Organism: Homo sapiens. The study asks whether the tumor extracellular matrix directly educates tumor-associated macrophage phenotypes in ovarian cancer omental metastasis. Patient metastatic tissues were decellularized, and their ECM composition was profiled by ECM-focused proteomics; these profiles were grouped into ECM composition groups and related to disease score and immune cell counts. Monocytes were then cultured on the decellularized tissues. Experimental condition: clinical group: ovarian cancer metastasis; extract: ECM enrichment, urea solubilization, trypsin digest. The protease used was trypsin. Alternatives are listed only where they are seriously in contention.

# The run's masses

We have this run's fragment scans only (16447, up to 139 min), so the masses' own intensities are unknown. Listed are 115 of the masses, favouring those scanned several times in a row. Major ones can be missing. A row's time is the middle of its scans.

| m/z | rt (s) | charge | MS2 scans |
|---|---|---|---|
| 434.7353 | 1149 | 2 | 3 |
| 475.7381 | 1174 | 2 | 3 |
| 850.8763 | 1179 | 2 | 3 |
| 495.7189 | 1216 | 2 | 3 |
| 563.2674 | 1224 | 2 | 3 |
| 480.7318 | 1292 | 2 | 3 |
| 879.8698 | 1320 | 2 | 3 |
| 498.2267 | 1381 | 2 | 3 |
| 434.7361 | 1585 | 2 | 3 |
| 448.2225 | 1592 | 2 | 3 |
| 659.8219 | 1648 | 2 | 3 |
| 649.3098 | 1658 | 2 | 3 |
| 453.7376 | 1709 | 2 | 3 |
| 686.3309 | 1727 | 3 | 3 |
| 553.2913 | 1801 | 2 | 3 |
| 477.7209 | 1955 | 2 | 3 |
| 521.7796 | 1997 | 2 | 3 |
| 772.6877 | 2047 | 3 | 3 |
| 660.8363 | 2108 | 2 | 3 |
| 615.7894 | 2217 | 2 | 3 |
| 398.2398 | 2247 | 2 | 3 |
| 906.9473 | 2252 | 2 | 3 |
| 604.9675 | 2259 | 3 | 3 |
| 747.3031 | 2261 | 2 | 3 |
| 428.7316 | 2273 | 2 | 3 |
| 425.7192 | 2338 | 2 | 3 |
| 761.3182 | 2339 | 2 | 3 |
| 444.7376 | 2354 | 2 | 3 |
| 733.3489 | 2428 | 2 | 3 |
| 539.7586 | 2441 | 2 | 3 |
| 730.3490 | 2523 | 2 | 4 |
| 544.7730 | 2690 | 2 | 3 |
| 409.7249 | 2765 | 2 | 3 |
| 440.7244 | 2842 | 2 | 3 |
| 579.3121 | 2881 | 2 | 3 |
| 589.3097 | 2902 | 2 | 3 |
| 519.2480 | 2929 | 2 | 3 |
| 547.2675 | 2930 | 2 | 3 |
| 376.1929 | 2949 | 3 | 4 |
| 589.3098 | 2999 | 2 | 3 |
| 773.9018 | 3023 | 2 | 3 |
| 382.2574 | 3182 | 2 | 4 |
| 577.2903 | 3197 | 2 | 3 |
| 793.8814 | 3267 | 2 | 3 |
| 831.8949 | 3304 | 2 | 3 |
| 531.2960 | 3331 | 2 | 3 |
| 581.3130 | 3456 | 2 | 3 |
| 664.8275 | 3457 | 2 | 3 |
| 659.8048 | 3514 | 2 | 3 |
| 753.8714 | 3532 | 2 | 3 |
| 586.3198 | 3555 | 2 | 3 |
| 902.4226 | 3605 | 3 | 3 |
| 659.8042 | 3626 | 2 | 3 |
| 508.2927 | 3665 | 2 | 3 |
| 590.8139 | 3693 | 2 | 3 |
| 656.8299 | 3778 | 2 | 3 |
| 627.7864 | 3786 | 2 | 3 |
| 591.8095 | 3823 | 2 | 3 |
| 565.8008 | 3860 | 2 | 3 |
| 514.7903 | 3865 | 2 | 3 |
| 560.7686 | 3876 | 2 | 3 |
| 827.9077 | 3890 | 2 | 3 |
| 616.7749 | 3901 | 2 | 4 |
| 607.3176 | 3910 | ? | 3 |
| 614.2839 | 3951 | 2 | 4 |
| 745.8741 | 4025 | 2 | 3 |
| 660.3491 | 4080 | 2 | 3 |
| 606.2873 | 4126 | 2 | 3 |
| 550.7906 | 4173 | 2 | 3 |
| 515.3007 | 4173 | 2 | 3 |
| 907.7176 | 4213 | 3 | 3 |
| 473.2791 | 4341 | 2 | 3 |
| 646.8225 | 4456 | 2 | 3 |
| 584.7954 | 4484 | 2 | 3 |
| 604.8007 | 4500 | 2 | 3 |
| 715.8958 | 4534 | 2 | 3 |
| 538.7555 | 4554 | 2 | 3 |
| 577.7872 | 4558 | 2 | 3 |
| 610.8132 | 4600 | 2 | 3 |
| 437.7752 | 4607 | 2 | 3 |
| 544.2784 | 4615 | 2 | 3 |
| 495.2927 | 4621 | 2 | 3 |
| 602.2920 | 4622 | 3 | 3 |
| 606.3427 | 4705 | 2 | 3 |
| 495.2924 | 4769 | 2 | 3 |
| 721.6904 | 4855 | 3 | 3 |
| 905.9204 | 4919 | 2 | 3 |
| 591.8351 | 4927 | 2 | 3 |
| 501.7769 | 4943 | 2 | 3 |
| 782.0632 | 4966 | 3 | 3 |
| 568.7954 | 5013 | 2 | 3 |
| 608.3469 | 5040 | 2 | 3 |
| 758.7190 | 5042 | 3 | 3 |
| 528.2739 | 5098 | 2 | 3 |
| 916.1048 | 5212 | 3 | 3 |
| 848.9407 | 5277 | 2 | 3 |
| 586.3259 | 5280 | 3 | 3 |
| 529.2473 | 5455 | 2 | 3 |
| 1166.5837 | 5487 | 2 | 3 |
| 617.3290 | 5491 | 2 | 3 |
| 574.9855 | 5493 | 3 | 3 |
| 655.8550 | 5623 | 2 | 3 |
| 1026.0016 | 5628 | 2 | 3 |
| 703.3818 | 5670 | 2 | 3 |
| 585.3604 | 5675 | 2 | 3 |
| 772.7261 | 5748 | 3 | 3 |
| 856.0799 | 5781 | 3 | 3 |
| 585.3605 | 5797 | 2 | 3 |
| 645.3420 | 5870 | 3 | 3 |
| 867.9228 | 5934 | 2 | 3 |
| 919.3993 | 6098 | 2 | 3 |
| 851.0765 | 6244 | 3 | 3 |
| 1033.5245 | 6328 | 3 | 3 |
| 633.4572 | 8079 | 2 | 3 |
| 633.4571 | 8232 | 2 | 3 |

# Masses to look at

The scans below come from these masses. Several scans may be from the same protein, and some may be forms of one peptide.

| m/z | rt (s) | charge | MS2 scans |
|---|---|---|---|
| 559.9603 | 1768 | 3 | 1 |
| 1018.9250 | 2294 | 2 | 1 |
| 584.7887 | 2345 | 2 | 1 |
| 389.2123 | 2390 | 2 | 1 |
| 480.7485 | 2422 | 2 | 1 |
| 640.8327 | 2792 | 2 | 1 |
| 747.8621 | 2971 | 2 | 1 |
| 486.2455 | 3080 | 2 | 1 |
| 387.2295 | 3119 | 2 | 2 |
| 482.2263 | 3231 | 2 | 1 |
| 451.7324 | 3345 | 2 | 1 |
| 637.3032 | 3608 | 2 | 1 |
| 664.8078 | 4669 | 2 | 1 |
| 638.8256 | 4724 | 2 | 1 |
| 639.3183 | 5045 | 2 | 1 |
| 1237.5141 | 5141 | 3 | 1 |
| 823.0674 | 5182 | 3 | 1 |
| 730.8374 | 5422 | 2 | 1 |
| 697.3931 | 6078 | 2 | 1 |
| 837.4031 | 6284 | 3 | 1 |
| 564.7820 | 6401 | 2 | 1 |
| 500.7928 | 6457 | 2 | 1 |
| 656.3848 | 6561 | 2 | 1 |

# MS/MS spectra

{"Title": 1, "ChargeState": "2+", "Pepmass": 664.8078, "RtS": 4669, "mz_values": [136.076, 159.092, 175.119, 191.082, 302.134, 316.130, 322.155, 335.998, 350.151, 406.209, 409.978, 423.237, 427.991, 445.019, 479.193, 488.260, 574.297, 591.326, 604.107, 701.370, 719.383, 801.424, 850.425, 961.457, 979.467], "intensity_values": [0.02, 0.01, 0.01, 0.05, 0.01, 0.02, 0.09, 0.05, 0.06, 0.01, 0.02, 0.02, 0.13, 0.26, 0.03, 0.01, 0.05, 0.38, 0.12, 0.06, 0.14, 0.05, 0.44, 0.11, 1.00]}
Best candidate: YWEMQPATFR
How sure: confident
Other possibilities: none
Interpreted peaks: y1 (175.119) | y3 (423.237) | y5 (591.326) | y6 (719.383) | y7 (850.425) | y8 (979.467) | b2 (350.151) | b3 (479.193) | y3-NH3 (406.209) | y5-NH3 (574.297) | y6-H2O (701.370) | y8-H2O (961.457) | a2 (322.155) | WE internal (316.130) | imm Y (136.076) | imm W (159.092)

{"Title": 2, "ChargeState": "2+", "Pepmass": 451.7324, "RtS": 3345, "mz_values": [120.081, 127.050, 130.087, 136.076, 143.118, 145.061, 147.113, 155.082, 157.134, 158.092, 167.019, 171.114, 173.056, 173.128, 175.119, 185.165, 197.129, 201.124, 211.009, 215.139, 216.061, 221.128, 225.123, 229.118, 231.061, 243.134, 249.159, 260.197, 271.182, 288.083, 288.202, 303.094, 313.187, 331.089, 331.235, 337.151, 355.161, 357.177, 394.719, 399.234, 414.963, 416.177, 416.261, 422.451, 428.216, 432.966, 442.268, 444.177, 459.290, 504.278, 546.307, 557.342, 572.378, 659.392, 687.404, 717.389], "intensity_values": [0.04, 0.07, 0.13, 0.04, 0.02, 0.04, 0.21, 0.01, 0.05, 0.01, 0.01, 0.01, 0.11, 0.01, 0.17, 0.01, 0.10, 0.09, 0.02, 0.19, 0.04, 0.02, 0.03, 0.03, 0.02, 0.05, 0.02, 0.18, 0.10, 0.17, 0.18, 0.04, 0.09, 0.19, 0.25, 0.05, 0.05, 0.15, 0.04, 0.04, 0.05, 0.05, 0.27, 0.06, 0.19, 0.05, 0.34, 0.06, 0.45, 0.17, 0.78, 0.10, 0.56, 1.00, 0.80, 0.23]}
Best candidate: (carb)-GDDLQAIK
How sure: fairly confident
Other possibilities: none
Interpreted peaks: y1 (147.113) | y2 (260.197) | y3 (331.235) | y4 (459.290) | y5 (572.378) | y6 (687.404) | b2 (216.061) | b3 (331.089) | b4 (444.177) | y1-NH3 (130.087) | y4-NH3 (442.268) | a3 (303.094) | a4 (416.177) | LQA internal (313.187) | DLQ internal (357.177) | DLQA internal (428.216)

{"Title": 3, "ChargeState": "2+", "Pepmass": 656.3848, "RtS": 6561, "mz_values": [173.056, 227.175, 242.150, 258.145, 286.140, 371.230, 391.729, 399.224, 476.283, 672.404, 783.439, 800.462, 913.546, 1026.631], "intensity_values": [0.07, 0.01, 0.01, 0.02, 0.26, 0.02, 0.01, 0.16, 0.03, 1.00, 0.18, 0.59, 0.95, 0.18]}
Best candidate: (carb)-ELLLQPVTISR
How sure: fairly confident
Other possibilities: none
Interpreted peaks: y4 (476.283) | y6 (672.404) | y7 (800.462) | y8 (913.546) | y9 (1026.631) | b1 (173.056) | b2 (286.140) | b3 (399.224) | y7-NH3 (783.439) | y7-H2O++ (391.729) | a2 (258.145) | a3 (371.230) | LL internal (227.175) | LQ internal (242.150)

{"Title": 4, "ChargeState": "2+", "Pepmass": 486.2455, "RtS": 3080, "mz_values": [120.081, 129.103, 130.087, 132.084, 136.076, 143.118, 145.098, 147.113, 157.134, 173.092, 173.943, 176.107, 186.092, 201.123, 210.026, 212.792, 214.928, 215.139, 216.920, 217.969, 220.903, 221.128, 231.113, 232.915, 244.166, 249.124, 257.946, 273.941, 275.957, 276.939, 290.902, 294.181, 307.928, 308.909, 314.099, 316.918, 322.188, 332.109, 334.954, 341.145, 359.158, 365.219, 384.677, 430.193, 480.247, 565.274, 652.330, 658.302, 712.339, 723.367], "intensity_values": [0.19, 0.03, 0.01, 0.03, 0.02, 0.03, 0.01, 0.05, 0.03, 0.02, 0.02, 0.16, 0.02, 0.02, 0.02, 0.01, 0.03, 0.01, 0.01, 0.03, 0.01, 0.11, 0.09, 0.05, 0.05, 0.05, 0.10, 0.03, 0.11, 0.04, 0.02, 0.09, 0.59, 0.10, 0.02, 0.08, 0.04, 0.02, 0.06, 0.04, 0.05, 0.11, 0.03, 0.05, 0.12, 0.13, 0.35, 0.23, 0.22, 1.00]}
Best candidate: FTATADAFK
How sure: confident
Other possibilities: none
Interpreted peaks: y1 (147.113) | y2 (294.181) | y3 (365.219) | y4 (480.247) | y6 (652.330) | y7 (723.367) | b2 (249.124) | y1-H2O (129.103) | y1-NH3 (130.087) | b2-H2O (231.113) | a2 (221.128) | TA-CO internal (145.098) | TA internal (173.092) | ATAD internal (359.158) | imm F (120.081)

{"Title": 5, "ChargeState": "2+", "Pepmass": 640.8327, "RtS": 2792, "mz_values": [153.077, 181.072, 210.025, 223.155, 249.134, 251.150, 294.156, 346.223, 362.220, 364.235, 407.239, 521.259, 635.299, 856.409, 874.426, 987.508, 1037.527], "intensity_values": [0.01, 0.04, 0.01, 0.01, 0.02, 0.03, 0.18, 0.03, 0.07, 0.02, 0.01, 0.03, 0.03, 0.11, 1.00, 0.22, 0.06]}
Best candidate: (carb)-HLIPAANTGESK
How sure: tentative
Other possibilities: none
Interpreted peaks: y5 (521.259) | y6 (635.299) | y9 (874.426) | y10 (987.508) | b1 (181.072) | b2 (294.156) | b3 (407.239) | y9-H2O (856.409) | a1 (153.077)

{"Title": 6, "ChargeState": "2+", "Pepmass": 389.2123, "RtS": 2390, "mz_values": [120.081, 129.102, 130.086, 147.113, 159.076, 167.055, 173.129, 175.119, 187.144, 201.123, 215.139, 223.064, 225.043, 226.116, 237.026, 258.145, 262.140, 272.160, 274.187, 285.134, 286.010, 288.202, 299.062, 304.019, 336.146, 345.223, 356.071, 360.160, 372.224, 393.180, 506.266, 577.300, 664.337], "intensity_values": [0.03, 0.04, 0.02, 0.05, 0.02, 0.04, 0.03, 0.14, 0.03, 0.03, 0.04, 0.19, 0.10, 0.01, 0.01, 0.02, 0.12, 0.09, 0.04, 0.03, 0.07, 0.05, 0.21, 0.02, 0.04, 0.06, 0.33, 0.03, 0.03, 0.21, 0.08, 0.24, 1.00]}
Best candidate: ISALMDK
How sure: confident
Other possibilities: none
Interpreted peaks: y1 (147.113) | y2 (262.140) | y3 (393.180) | y4 (506.266) | y5 (577.300) | y6 (664.337) | b2 (201.123) | b3 (272.160) | y1-H2O (129.102) | y1-NH3 (130.086) | a2 (173.129) | SA internal (159.076) | LMD internal (360.160)

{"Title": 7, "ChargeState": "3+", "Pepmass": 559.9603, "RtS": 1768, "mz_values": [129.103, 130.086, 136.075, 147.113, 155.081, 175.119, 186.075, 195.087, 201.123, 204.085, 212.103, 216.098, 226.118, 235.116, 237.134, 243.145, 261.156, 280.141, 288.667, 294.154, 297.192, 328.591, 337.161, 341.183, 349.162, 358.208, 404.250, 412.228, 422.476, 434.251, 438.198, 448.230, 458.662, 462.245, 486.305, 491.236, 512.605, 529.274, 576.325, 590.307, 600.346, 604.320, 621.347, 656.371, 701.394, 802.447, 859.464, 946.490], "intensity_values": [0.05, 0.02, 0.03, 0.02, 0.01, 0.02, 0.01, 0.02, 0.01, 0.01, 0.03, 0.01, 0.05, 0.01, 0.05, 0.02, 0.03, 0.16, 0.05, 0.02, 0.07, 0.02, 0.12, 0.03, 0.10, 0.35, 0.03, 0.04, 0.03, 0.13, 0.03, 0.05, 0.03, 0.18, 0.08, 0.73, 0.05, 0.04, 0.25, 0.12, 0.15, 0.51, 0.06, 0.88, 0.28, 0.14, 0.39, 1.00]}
Best candidate: (carb)-VHGPGIQSGTTNKPNK
How sure: fairly confident
Other possibilities: none
Interpreted peaks: y1 (147.113) | y2 (261.156) | y3 (358.208) | y4 (486.305) | y5 (600.346) | y6 (701.394) | y7 (802.447) | y8 (859.464) | y9 (946.490) | y15+++ (512.605) | b2 (280.141) | b3 (337.161) | b5 (491.236) | b6 (604.320) | y1-H2O (129.103) | y1-NH3 (130.086) | y2-H2O (243.145) | y3-NH3 (341.183) | a6 (576.325) | GP internal (155.081) | HG internal (195.087) | PN internal (212.103) | QS internal (216.098) | HGPG internal (349.162)

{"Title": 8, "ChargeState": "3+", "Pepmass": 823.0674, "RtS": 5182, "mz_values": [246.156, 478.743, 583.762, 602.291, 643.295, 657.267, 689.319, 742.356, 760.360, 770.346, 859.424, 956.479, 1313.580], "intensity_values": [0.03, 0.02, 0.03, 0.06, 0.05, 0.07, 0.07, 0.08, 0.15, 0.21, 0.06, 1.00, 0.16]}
Best candidate: FNEEHIPDSPFVVPVASPSGDAR
How sure: fairly confident
Other possibilities: none
Interpreted peaks: y2 (246.156) | y6 (602.291) | y7 (689.319) | y8 (760.360) | y9 (859.424) | y10 (956.479) | y10++ (478.743) | b5 (657.267) | b6 (770.346) | b10++ (583.762) | b11 (1313.580) | y8-H2O (742.356)

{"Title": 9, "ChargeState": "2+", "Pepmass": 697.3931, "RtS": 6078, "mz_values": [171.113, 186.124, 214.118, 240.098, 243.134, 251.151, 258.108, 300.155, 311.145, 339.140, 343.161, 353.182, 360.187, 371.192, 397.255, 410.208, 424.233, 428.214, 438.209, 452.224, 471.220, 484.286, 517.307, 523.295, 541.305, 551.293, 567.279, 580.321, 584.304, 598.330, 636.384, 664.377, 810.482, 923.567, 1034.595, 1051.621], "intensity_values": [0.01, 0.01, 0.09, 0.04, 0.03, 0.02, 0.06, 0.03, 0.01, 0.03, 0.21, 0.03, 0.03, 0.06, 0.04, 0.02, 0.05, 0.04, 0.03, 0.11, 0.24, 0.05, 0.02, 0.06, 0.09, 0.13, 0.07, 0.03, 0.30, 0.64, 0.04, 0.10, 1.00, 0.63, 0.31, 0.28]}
Best candidate: (carb)-GLEQLLVGGSHLK
How sure: fairly confident
Other possibilities: none
Interpreted peaks: y3 (397.255) | y4 (484.286) | y5 (541.305) | y6 (598.330) | y8 (810.482) | y9 (923.567) | y10 (1051.621) | b2 (214.118) | b3 (343.161) | b4 (471.220) | b5 (584.304) | y5-H2O (523.295) | y6-H2O (580.321) | y10-NH3 (1034.595) | y10-H2O++ (517.307) | b5-NH3 (567.279) | a2 (186.124) | EQ-H2O internal (240.098) | LE internal (243.134) | HL internal (251.151) | EQ internal (258.108) | GGSH internal (339.140) | LEQ-H2O internal (353.182) | LEQ internal (371.192)

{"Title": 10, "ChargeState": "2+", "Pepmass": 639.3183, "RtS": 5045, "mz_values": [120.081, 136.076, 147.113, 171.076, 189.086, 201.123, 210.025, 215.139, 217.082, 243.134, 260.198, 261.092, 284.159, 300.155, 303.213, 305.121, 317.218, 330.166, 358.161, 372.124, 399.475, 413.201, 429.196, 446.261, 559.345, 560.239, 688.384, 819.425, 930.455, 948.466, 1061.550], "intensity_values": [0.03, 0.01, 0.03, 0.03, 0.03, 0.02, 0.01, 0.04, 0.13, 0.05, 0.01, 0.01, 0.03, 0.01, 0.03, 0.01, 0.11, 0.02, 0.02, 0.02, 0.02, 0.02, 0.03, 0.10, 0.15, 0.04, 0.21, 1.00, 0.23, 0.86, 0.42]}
Best candidate: TDLEMQ(deam)IEGLK
How sure: confident
Other possibilities: none
Interpreted peaks: y1 (147.113) | y2 (260.198) | y3 (317.218) | y4 (446.261) | y5 (559.345) | y6 (688.384) | y7 (819.425) | y8 (948.466) | y9 (1061.550) | b2 (217.082) | b3 (330.166) | y8-H2O (930.455) | a2 (189.086) | LE-CO internal (215.139) | LE internal (243.134) | EM internal (261.092) | IEG internal (300.155) | DLE internal (358.161) | Q(deam)IEG internal (429.196)

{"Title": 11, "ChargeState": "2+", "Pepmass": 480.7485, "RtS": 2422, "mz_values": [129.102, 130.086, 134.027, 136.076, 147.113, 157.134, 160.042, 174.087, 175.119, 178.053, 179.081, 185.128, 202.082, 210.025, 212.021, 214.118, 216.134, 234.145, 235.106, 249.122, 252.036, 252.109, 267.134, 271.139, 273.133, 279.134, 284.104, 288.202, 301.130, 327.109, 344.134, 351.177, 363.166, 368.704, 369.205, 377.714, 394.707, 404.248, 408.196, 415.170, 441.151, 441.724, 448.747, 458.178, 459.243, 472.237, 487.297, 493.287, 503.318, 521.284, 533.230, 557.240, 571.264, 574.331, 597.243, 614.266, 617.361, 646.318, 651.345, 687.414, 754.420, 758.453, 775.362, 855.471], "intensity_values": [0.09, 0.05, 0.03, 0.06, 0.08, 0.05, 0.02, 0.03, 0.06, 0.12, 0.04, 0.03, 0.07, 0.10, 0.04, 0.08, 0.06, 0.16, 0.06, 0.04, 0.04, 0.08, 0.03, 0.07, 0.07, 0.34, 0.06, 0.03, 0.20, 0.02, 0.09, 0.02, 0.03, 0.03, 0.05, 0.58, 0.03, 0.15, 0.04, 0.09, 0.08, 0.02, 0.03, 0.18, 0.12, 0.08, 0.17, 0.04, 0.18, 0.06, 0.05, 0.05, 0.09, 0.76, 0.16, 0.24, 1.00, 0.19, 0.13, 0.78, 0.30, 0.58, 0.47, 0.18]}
Best candidate: (carb)-YHNVGLSK
How sure: fairly confident
Other possibilities: none
Interpreted peaks: y1 (147.113) | y2 (234.145) | y4 (404.248) | y5 (503.318) | y6 (617.361) | y7 (754.420) | y7++ (377.714) | b2 (344.134) | b3 (458.178) | b5 (614.266) | y1-H2O (129.102) | y1-NH3 (130.086) | y2-H2O (216.134) | y7-H2O++ (368.704) | b3-NH3 (441.151) | b5-NH3 (597.243) | a1 (179.081) | prec-NH3++ (472.237) | NVG internal (271.139) | HNV internal (351.177) | HNVG internal (408.196) | imm Y (136.076)

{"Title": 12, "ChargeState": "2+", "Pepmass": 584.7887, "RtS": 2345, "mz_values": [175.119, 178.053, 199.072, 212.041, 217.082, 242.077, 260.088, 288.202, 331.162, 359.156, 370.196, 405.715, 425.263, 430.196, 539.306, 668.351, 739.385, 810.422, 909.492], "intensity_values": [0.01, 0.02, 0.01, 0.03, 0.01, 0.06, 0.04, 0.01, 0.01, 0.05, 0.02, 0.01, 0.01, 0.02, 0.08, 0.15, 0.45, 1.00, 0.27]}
Best candidate: (carb)-SEVAAENHLR
How sure: fairly confident
Other possibilities: none
Interpreted peaks: y1 (175.119) | y2 (288.202) | y3 (425.263) | y4 (539.306) | y5 (668.351) | y6 (739.385) | y6++ (370.196) | y7 (810.422) | y7++ (405.715) | y8 (909.492) | b2 (260.088) | b3 (359.156) | b4 (430.196) | b2-H2O (242.077) | a3 (331.162)

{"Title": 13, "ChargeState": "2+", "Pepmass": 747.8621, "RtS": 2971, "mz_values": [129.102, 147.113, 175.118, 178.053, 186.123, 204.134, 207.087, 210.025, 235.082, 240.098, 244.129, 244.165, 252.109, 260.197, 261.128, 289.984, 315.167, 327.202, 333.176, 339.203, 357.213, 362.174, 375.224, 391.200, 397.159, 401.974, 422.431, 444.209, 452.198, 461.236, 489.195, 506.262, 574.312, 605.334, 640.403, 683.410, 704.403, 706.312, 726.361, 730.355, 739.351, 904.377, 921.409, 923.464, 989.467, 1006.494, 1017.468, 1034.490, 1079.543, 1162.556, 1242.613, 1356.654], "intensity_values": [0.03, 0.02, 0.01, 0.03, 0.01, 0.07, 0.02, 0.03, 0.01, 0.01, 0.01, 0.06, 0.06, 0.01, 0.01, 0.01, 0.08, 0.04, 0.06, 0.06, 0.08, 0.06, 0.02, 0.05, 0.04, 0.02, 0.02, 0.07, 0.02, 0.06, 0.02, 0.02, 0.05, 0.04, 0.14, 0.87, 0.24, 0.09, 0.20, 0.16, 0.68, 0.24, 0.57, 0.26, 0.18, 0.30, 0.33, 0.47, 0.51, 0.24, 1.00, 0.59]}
Best candidate: (carb)-REFTESQLQEGK
How sure: tentative
Other possibilities: none
Interpreted peaks: y1 (147.113) | y2 (204.134) | y3 (333.176) | y4 (461.236) | y5 (574.312) | b5 (706.312) | b7 (921.409) | b8 (1034.490) | b9 (1162.556) | y1-H2O (129.102) | y2-H2O (186.123) | y3-H2O (315.167) | y4-NH3 (444.209) | b7-NH3 (904.377) | b7-H2O++ (452.198) | b8-NH3 (1017.468) | a8 (1006.494) | prec-NH3++ (739.351)

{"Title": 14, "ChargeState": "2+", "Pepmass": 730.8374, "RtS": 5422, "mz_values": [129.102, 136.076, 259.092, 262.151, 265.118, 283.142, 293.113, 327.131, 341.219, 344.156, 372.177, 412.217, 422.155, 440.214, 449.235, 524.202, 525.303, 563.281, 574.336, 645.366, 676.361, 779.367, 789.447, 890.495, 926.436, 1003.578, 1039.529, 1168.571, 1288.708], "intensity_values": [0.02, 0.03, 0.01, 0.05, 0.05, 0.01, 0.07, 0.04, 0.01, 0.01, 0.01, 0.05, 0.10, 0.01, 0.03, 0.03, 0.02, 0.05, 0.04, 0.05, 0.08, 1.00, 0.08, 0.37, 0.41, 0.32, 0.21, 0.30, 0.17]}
Best candidate: YEELFPAFSDSR
How sure: fairly confident
Other possibilities: none
Interpreted peaks: y2 (262.151) | y8 (926.436) | y9 (1039.529) | y10 (1168.571) | b2 (293.113) | b3 (422.155) | b6 (779.367) | a2 (265.118) | EE internal (259.092) | EEL internal (372.177) | imm Y (136.076)

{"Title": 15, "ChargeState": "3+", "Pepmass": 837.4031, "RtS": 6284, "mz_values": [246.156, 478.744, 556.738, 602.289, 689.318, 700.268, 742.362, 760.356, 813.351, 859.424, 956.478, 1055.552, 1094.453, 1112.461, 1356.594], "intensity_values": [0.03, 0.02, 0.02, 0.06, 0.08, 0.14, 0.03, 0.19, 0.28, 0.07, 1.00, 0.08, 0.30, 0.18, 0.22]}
Compared with scan 8, the neutral mass is about 43.01 Da heavier. Shared peaks include scan 8's y2, y6, y7, y8, y9, y10 and y10++. Shifted by that mass: scan 8's b5 to 700.268, b6 to 813.351, b11 to 1356.594.
Best candidate: (carb)-FNEEHIPDSPFVVPVASPSGDAR
How sure: fairly confident
Other possibilities: none
Interpreted peaks: y2 (246.156) | y6 (602.289) | y7 (689.318) | y8 (760.356) | y9 (859.424) | y10 (956.478) | y10++ (478.744) | y11 (1055.552) | b5 (700.268) | b6 (813.351) | b9 (1112.461) | b9++ (556.738) | b11 (1356.594) | b9-H2O (1094.453)

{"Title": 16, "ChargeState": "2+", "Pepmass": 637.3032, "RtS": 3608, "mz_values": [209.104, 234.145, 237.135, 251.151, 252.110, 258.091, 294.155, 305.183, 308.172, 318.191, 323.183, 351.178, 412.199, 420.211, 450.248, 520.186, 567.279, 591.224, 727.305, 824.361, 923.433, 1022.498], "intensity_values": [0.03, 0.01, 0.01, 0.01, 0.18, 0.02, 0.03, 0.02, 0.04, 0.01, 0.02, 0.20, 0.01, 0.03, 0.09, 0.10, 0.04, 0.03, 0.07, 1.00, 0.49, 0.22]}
Best candidate: (carb)-AHVVPC(cam)FDASK
How sure: fairly confident
Other possibilities: none
Interpreted peaks: y2 (234.145) | y3 (305.183) | y4 (420.211) | y5 (567.279) | y6 (727.305) | y7 (824.361) | y8 (923.433) | y9 (1022.498) | b2 (252.110) | b3 (351.178) | b4 (450.248) | a3 (323.183) | HV internal (237.135) | PC(cam) internal (258.091) | PC(cam)FD internal (520.186) | PC(cam)FDA internal (591.224)

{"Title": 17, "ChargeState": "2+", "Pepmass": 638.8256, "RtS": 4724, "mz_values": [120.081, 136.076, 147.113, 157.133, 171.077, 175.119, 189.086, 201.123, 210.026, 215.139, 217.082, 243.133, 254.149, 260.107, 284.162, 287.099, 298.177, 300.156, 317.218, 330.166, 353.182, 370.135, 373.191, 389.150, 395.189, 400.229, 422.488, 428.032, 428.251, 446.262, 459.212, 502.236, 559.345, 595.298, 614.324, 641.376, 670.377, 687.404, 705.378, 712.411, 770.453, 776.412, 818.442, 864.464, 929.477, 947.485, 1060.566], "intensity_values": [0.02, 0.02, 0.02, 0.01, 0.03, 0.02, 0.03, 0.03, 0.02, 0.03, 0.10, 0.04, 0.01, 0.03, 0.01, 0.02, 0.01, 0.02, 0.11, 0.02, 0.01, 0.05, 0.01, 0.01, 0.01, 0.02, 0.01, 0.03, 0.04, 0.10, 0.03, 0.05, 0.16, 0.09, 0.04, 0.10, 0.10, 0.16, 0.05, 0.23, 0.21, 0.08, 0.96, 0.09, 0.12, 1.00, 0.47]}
Relative to scan 10, the neutral mass is about 0.99 Da lighter. The peaks in common include that scan's b2, b3, y1, y3, y4 and y5. Moved by the same mass: that scan's y6 to 687.404, y7 to 818.442, y8 to 947.485, y9 to 1060.566.
Best candidate: TDLEMQIEGLK
How sure: confident
Other possibilities: none
Interpreted peaks: y1 (147.113) | y3 (317.218) | y4 (446.262) | y5 (559.345) | y6 (687.404) | y7 (818.442) | y8 (947.485) | y9 (1060.566) | b2 (217.082) | b3 (330.166) | b4 (459.212) | y4-H2O (428.251) | y6-NH3 (670.377) | y8-H2O (929.477) | a2 (189.086) | LE-CO internal (215.139) | LE internal (243.133) | MQ internal (260.107) | IEG internal (300.156) | MQI internal (373.191) | EMQ internal (389.150) | LEMQ internal (502.236)

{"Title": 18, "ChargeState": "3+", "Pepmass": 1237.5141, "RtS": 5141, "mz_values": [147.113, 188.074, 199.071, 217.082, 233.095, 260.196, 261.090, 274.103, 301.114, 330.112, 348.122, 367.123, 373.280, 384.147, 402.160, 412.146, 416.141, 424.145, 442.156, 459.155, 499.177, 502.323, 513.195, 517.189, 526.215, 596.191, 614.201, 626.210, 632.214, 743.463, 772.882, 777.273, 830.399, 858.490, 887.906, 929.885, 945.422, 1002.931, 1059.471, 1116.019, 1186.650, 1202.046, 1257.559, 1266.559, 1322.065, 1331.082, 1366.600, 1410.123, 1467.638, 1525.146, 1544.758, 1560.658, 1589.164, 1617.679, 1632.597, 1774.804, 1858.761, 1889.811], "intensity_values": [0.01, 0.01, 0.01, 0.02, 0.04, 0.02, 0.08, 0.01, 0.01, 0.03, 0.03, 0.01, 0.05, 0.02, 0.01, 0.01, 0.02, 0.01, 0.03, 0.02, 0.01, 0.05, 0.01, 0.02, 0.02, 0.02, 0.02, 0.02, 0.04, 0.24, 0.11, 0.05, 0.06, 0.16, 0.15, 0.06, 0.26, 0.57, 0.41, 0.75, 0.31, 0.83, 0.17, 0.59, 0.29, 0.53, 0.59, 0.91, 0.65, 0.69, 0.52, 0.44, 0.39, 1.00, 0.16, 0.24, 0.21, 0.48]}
Best candidate: MESEGGADDSAEEGDLLDDDDNEDRGDDQLELIK
How sure: confident
Other possibilities: none
Interpreted peaks: y1 (147.113) | y2 (260.196) | y3 (373.280) | y4 (502.323) | y6 (743.463) | y7 (858.490) | y10 (1186.650) | y13 (1544.758) | y13++ (772.882) | y14++ (830.399) | y15 (1774.804) | y15++ (887.906) | y16 (1889.811) | y16++ (945.422) | y17++ (1002.931) | y18++ (1059.471) | y19++ (1116.019) | y21++ (1202.046) | y22++ (1266.559) | y23++ (1331.082) | y24++ (1366.600) | y25++ (1410.123) | y26++ (1467.638) | y27++ (1525.146) | y28++ (1560.658) | y29++ (1589.164) | y30++ (1617.679) | b2 (261.090) | b3 (348.122) | b8 (777.273) | y22-H2O++ (1257.559) | y23-H2O++ (1322.065) | b3-H2O (330.112) | b4-H2O (459.155) | a2 (233.095) | ES-H2O internal (199.071) | ES internal (217.082) | SEG internal (274.103) | GGAD internal (301.114) | GDDQ internal (416.141)

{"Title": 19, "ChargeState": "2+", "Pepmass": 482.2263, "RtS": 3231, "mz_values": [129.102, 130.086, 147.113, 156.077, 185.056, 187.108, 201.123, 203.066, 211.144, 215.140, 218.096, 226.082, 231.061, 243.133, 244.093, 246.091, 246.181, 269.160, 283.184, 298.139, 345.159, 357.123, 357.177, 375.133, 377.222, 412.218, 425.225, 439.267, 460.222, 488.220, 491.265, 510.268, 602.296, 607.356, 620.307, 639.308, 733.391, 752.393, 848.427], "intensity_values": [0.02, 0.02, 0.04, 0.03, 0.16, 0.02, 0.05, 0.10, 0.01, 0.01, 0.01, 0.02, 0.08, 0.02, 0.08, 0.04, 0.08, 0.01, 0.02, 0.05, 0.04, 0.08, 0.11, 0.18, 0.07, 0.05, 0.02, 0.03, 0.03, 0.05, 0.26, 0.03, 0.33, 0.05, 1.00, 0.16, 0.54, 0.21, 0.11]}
Best candidate: DDIENMVK
How sure: confident
Other possibilities: none
Interpreted peaks: y1 (147.113) | y2 (246.181) | y3 (377.222) | y4 (491.265) | y5 (620.307) | y6 (733.391) | y7 (848.427) | b2 (231.061) | y1-H2O (129.102) | y1-NH3 (130.086) | y5-H2O (602.296) | a2 (203.066) | IE-CO internal (215.140) | NM-CO internal (218.096) | EN-H2O internal (226.082) | IE internal (243.133) | EN internal (244.093) | NM internal (246.091) | NMV internal (345.159) | ENM-H2O internal (357.123) | IEN internal (357.177) | ENM internal (375.133) | IENM internal (488.220)

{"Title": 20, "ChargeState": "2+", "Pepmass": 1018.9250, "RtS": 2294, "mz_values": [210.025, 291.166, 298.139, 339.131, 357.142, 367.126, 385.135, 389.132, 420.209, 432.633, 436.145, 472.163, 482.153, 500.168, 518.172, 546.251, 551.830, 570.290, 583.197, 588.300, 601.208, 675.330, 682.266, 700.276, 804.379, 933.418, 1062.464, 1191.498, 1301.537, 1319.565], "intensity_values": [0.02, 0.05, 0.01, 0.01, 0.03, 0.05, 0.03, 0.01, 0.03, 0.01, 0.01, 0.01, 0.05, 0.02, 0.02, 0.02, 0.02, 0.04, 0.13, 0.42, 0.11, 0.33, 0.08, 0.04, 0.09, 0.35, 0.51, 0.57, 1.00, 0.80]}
Best candidate: EN(deam)GTDTVQEEEESPAEGSK
How sure: fairly confident
Other possibilities: none
Interpreted peaks: y3 (291.166) | y4 (420.209) | y6 (588.300) | y7 (675.330) | y8 (804.379) | y9 (933.418) | y10 (1062.464) | y11 (1191.498) | y12 (1319.565) | b5 (518.172) | y6-H2O (570.290) | y12-H2O (1301.537) | b4-H2O (385.135) | b5-H2O (500.168) | b6-H2O (601.208) | b7-H2O (700.276) | PAE internal (298.139) | N(deam)GTD internal (389.132)

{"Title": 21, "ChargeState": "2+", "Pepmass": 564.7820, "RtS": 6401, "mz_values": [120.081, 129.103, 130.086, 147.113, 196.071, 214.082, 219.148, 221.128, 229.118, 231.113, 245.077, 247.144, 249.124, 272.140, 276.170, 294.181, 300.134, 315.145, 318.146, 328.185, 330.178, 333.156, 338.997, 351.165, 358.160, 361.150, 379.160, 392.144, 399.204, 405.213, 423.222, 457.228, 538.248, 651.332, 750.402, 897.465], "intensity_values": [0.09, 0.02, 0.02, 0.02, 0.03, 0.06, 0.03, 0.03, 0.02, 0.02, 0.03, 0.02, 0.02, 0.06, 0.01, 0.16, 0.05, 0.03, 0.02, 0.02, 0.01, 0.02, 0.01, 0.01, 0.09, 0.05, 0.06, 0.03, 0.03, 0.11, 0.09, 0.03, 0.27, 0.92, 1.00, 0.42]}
Best candidate: (carb)-STFVLDEFK
How sure: fairly confident
Other possibilities: none
Interpreted peaks: y1 (147.113) | y2 (294.181) | y3 (423.222) | y4 (538.248) | y5 (651.332) | y6 (750.402) | y7 (897.465) | b3 (379.160) | y1-H2O (129.103) | y1-NH3 (130.086) | y2-H2O (276.170) | y3-H2O (405.213) | b2-H2O (214.082) | b3-H2O (361.150) | a3 (351.165) | FV-CO internal (219.148) | TF-CO internal (221.128) | LD internal (229.118) | TF-H2O internal (231.113) | DE internal (245.077) | FV internal (247.144) | TF internal (249.124) | VLD internal (328.185) | LDE internal (358.160) | DEF internal (392.144) | VLDE internal (457.228) | imm F (120.081)

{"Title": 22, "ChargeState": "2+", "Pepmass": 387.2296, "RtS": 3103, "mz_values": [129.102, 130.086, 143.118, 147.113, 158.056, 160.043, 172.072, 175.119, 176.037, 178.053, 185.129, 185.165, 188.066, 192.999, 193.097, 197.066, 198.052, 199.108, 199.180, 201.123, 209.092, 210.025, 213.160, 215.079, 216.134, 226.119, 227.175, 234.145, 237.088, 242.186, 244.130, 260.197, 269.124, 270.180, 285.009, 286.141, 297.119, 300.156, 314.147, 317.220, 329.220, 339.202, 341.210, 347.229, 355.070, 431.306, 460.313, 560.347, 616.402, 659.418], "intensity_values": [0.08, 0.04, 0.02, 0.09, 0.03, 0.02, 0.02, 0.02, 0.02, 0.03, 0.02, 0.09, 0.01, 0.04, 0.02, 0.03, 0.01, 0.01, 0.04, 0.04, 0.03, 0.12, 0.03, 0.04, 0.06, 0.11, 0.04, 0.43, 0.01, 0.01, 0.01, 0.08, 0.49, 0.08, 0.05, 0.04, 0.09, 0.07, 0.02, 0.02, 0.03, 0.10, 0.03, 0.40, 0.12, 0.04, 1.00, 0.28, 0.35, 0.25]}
Best candidate: (carb)-NGVILSK
How sure: leaning
Other possibilities: none
Interpreted peaks: y1 (147.113) | y2 (234.145) | y3 (347.229) | y4 (460.313) | y6 (616.402) | b1 (158.056) | b2 (215.079) | b3 (314.147) | y1-H2O (129.102) | y1-NH3 (130.086) | y2-H2O (216.134) | y3-H2O (329.220) | b2-H2O (197.066) | b2-NH3 (198.052) | b3-NH3 (297.119) | VI-CO internal (185.165) | IL-CO internal (199.180) | LS internal (201.123) | VI internal (213.160) | IL internal (227.175) | GVI internal (270.180)

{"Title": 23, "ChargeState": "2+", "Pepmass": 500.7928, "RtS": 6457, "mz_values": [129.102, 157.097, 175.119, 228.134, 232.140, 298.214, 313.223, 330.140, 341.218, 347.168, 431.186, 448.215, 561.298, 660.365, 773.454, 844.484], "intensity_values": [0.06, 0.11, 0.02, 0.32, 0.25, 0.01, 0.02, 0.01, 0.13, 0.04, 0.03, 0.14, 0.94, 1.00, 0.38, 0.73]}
Best candidate: (carb)-IALVITDGR
How sure: fairly confident
Other possibilities: none
Interpreted peaks: y1 (175.119) | y2 (232.140) | y3 (347.168) | y4 (448.215) | y5 (561.298) | y6 (660.365) | y7 (773.454) | y8 (844.484) | b1 (157.097) | b2 (228.134) | b3 (341.218) | y3-NH3 (330.140) | y4-NH3 (431.186) | a1 (129.102) | a3 (313.223)

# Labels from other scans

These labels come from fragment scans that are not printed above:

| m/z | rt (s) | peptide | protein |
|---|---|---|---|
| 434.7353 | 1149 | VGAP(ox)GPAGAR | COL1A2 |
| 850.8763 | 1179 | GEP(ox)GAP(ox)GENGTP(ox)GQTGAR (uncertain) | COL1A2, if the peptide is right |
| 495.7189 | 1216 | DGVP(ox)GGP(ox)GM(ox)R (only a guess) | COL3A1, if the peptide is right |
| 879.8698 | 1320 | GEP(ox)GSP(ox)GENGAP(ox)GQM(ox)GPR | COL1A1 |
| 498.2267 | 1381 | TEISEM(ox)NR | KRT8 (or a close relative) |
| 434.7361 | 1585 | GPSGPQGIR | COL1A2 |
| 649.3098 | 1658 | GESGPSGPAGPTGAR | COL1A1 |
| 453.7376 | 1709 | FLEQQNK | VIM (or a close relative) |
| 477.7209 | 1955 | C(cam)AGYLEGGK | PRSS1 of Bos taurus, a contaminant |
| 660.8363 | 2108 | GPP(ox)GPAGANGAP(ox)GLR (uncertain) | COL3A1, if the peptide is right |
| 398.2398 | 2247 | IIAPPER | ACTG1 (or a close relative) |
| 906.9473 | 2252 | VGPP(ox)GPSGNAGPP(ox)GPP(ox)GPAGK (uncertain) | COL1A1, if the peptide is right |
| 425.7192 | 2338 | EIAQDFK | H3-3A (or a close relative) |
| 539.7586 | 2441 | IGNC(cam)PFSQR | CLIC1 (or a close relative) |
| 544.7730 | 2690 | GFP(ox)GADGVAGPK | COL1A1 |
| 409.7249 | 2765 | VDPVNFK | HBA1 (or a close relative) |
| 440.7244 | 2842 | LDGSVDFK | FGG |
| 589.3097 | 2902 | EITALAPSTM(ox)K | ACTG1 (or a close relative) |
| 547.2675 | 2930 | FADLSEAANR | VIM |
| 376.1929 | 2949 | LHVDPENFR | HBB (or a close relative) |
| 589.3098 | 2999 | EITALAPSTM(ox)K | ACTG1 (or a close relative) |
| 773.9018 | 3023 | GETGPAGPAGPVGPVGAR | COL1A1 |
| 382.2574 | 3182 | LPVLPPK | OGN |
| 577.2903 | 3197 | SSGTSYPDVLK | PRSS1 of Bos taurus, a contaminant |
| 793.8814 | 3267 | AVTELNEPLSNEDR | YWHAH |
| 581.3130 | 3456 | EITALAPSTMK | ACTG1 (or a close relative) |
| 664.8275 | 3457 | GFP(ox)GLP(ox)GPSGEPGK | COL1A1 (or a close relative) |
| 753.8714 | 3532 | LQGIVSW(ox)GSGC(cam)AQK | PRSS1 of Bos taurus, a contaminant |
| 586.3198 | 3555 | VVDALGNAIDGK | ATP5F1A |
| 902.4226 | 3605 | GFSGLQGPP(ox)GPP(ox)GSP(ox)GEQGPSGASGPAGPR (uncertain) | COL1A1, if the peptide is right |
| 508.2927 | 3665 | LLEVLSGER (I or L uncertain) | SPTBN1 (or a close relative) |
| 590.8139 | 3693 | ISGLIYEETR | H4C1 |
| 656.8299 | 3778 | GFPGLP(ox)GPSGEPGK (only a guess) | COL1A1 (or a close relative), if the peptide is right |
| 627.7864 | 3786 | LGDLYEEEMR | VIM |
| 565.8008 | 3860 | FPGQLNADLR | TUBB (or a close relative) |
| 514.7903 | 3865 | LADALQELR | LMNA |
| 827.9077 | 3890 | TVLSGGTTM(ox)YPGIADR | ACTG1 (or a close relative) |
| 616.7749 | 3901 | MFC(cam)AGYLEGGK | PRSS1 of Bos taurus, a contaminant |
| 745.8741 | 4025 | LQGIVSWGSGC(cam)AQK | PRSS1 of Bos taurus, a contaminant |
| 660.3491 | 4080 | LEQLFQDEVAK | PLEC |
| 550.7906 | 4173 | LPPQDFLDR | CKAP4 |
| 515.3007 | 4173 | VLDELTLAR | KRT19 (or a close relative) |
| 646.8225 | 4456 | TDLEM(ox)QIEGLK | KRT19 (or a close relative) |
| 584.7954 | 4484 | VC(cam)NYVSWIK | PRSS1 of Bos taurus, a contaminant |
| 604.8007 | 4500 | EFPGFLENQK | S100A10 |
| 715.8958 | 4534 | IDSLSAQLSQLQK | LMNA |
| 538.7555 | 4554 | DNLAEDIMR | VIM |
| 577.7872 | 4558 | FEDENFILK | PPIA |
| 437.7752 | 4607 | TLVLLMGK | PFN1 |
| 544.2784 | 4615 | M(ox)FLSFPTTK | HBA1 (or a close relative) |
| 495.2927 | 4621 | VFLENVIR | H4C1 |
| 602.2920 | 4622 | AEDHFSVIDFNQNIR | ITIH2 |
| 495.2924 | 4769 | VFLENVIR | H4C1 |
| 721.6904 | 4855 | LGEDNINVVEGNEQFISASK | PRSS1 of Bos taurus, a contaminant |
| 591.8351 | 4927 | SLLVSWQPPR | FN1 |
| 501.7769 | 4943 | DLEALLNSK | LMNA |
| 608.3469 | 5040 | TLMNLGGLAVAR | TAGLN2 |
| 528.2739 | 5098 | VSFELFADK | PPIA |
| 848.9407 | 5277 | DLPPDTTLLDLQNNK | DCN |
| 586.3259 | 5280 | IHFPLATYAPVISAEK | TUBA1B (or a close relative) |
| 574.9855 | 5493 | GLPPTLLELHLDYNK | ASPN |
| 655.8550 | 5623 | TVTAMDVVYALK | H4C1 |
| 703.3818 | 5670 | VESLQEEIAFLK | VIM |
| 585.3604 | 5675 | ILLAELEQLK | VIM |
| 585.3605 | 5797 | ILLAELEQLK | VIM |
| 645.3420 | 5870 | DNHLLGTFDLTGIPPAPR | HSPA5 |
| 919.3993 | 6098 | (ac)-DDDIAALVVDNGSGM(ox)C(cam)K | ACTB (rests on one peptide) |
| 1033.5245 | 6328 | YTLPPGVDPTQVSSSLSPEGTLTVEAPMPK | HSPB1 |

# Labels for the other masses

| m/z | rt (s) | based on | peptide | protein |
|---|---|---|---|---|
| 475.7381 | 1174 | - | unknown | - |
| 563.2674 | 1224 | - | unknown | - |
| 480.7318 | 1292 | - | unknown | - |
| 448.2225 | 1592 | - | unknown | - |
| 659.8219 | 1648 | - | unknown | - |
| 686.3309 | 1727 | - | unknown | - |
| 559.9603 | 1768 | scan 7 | (carb)-VHGPGIQSGTTNKPNK | FLNA |
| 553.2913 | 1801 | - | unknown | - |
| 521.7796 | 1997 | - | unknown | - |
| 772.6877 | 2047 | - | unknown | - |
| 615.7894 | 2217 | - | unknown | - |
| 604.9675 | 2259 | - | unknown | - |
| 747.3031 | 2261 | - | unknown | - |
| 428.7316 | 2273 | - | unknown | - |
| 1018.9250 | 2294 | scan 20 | EN(deam)GTDTVQEEEESPAEGSK | HYOU1 |
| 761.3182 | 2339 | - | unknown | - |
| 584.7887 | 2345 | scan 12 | (carb)-SEVAAENHLR | PDIA5 |
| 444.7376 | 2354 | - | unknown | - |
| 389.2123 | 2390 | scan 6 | ISALMDK | CHMP1B |
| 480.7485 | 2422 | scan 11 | (carb)-YHNVGLSK | HNRNPD |
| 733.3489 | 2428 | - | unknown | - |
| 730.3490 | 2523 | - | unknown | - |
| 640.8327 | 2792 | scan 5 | (carb)-HLIPAANTGESK (only a guess) | YWHAE, if the peptide is right |
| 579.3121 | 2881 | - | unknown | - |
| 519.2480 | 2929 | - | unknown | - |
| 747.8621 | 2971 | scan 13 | (carb)-REFTESQLQEGK (uncertain) | TAGLN, if the peptide is right |
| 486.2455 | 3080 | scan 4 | FTATADAFK | PDIA5 |
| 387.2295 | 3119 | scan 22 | (carb)-NGVILSK (uncertain) | TAGLN, if the peptide is right |
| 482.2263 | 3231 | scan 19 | DDIENMVK | HSPA9 |
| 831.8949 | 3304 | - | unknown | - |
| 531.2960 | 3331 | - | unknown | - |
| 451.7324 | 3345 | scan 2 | (carb)-GDDLQAIK | HNRNPC (or a close relative) |
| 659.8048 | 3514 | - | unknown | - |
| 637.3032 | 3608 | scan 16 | (carb)-AHVVPC(cam)FDASK | FLNA |
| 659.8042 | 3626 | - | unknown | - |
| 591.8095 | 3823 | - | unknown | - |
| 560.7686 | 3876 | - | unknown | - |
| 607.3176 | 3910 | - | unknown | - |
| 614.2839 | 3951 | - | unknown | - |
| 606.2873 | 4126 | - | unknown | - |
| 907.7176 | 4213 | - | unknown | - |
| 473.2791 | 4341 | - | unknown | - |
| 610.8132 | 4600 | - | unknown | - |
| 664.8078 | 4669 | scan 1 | YWEMQPATFR | ASPN |
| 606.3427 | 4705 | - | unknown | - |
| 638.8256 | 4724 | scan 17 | TDLEMQIEGLK | KRT19 (or a close relative) |
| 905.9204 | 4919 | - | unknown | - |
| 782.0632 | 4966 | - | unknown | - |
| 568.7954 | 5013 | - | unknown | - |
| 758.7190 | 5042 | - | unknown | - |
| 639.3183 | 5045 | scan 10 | TDLEMQ(deam)IEGLK | KRT19 (or a close relative) |
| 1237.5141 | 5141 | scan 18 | MESEGGADDSAEEGDLLDDDDNEDRGDDQLELIK | HNRNPC |
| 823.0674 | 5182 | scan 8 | FNEEHIPDSPFVVPVASPSGDAR | FLNA |
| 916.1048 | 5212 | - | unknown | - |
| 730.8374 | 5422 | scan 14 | YEELFPAFSDSR | NAPA |
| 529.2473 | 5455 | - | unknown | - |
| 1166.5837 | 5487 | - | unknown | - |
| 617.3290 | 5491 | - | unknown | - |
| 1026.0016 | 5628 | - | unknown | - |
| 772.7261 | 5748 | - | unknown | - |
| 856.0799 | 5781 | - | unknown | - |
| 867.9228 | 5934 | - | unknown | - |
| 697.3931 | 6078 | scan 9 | (carb)-GLEQLLVGGSHLK | COL6A1 |
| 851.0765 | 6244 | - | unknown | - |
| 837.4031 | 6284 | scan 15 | (carb)-FNEEHIPDSPFVVPVASPSGDAR | FLNA |
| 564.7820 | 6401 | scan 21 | (carb)-STFVLDEFK | EEF1G |
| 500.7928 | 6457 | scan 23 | (carb)-IALVITDGR | COL6A1 |
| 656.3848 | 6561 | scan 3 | (carb)-ELLLQPVTISR | ARPC4 |
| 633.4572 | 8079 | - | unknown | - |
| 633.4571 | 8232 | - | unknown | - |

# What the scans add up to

- Scans 2 and 18: 2 peptides of Heterogeneous nuclear ribonucleoproteins C1/C2 (HNRNPC, P07910). These scans cover residues 190-197 and 251-284 of its 306 residues. 1 of the peptides could also come from a close relative.
- Scans 4 and 12: 2 peptides of Protein disulfide-isomerase A5 (PDIA5, Q14554). These scans cover residues 56-65 and 436-444 of its 519 residues.
- Scans 7, 8, 15 and 16: 3 peptides of Filamin-A (FLNA, P21333). These scans cover residues 1152-1162, 1360-1375 and 2311-2333 of its 2647 residues.
- Scans 9 and 23: 2 peptides of Collagen alpha-1(VI) chain (COL6A1, P12109). These scans cover residues 136-148 and 723-731 of its 1028 residues.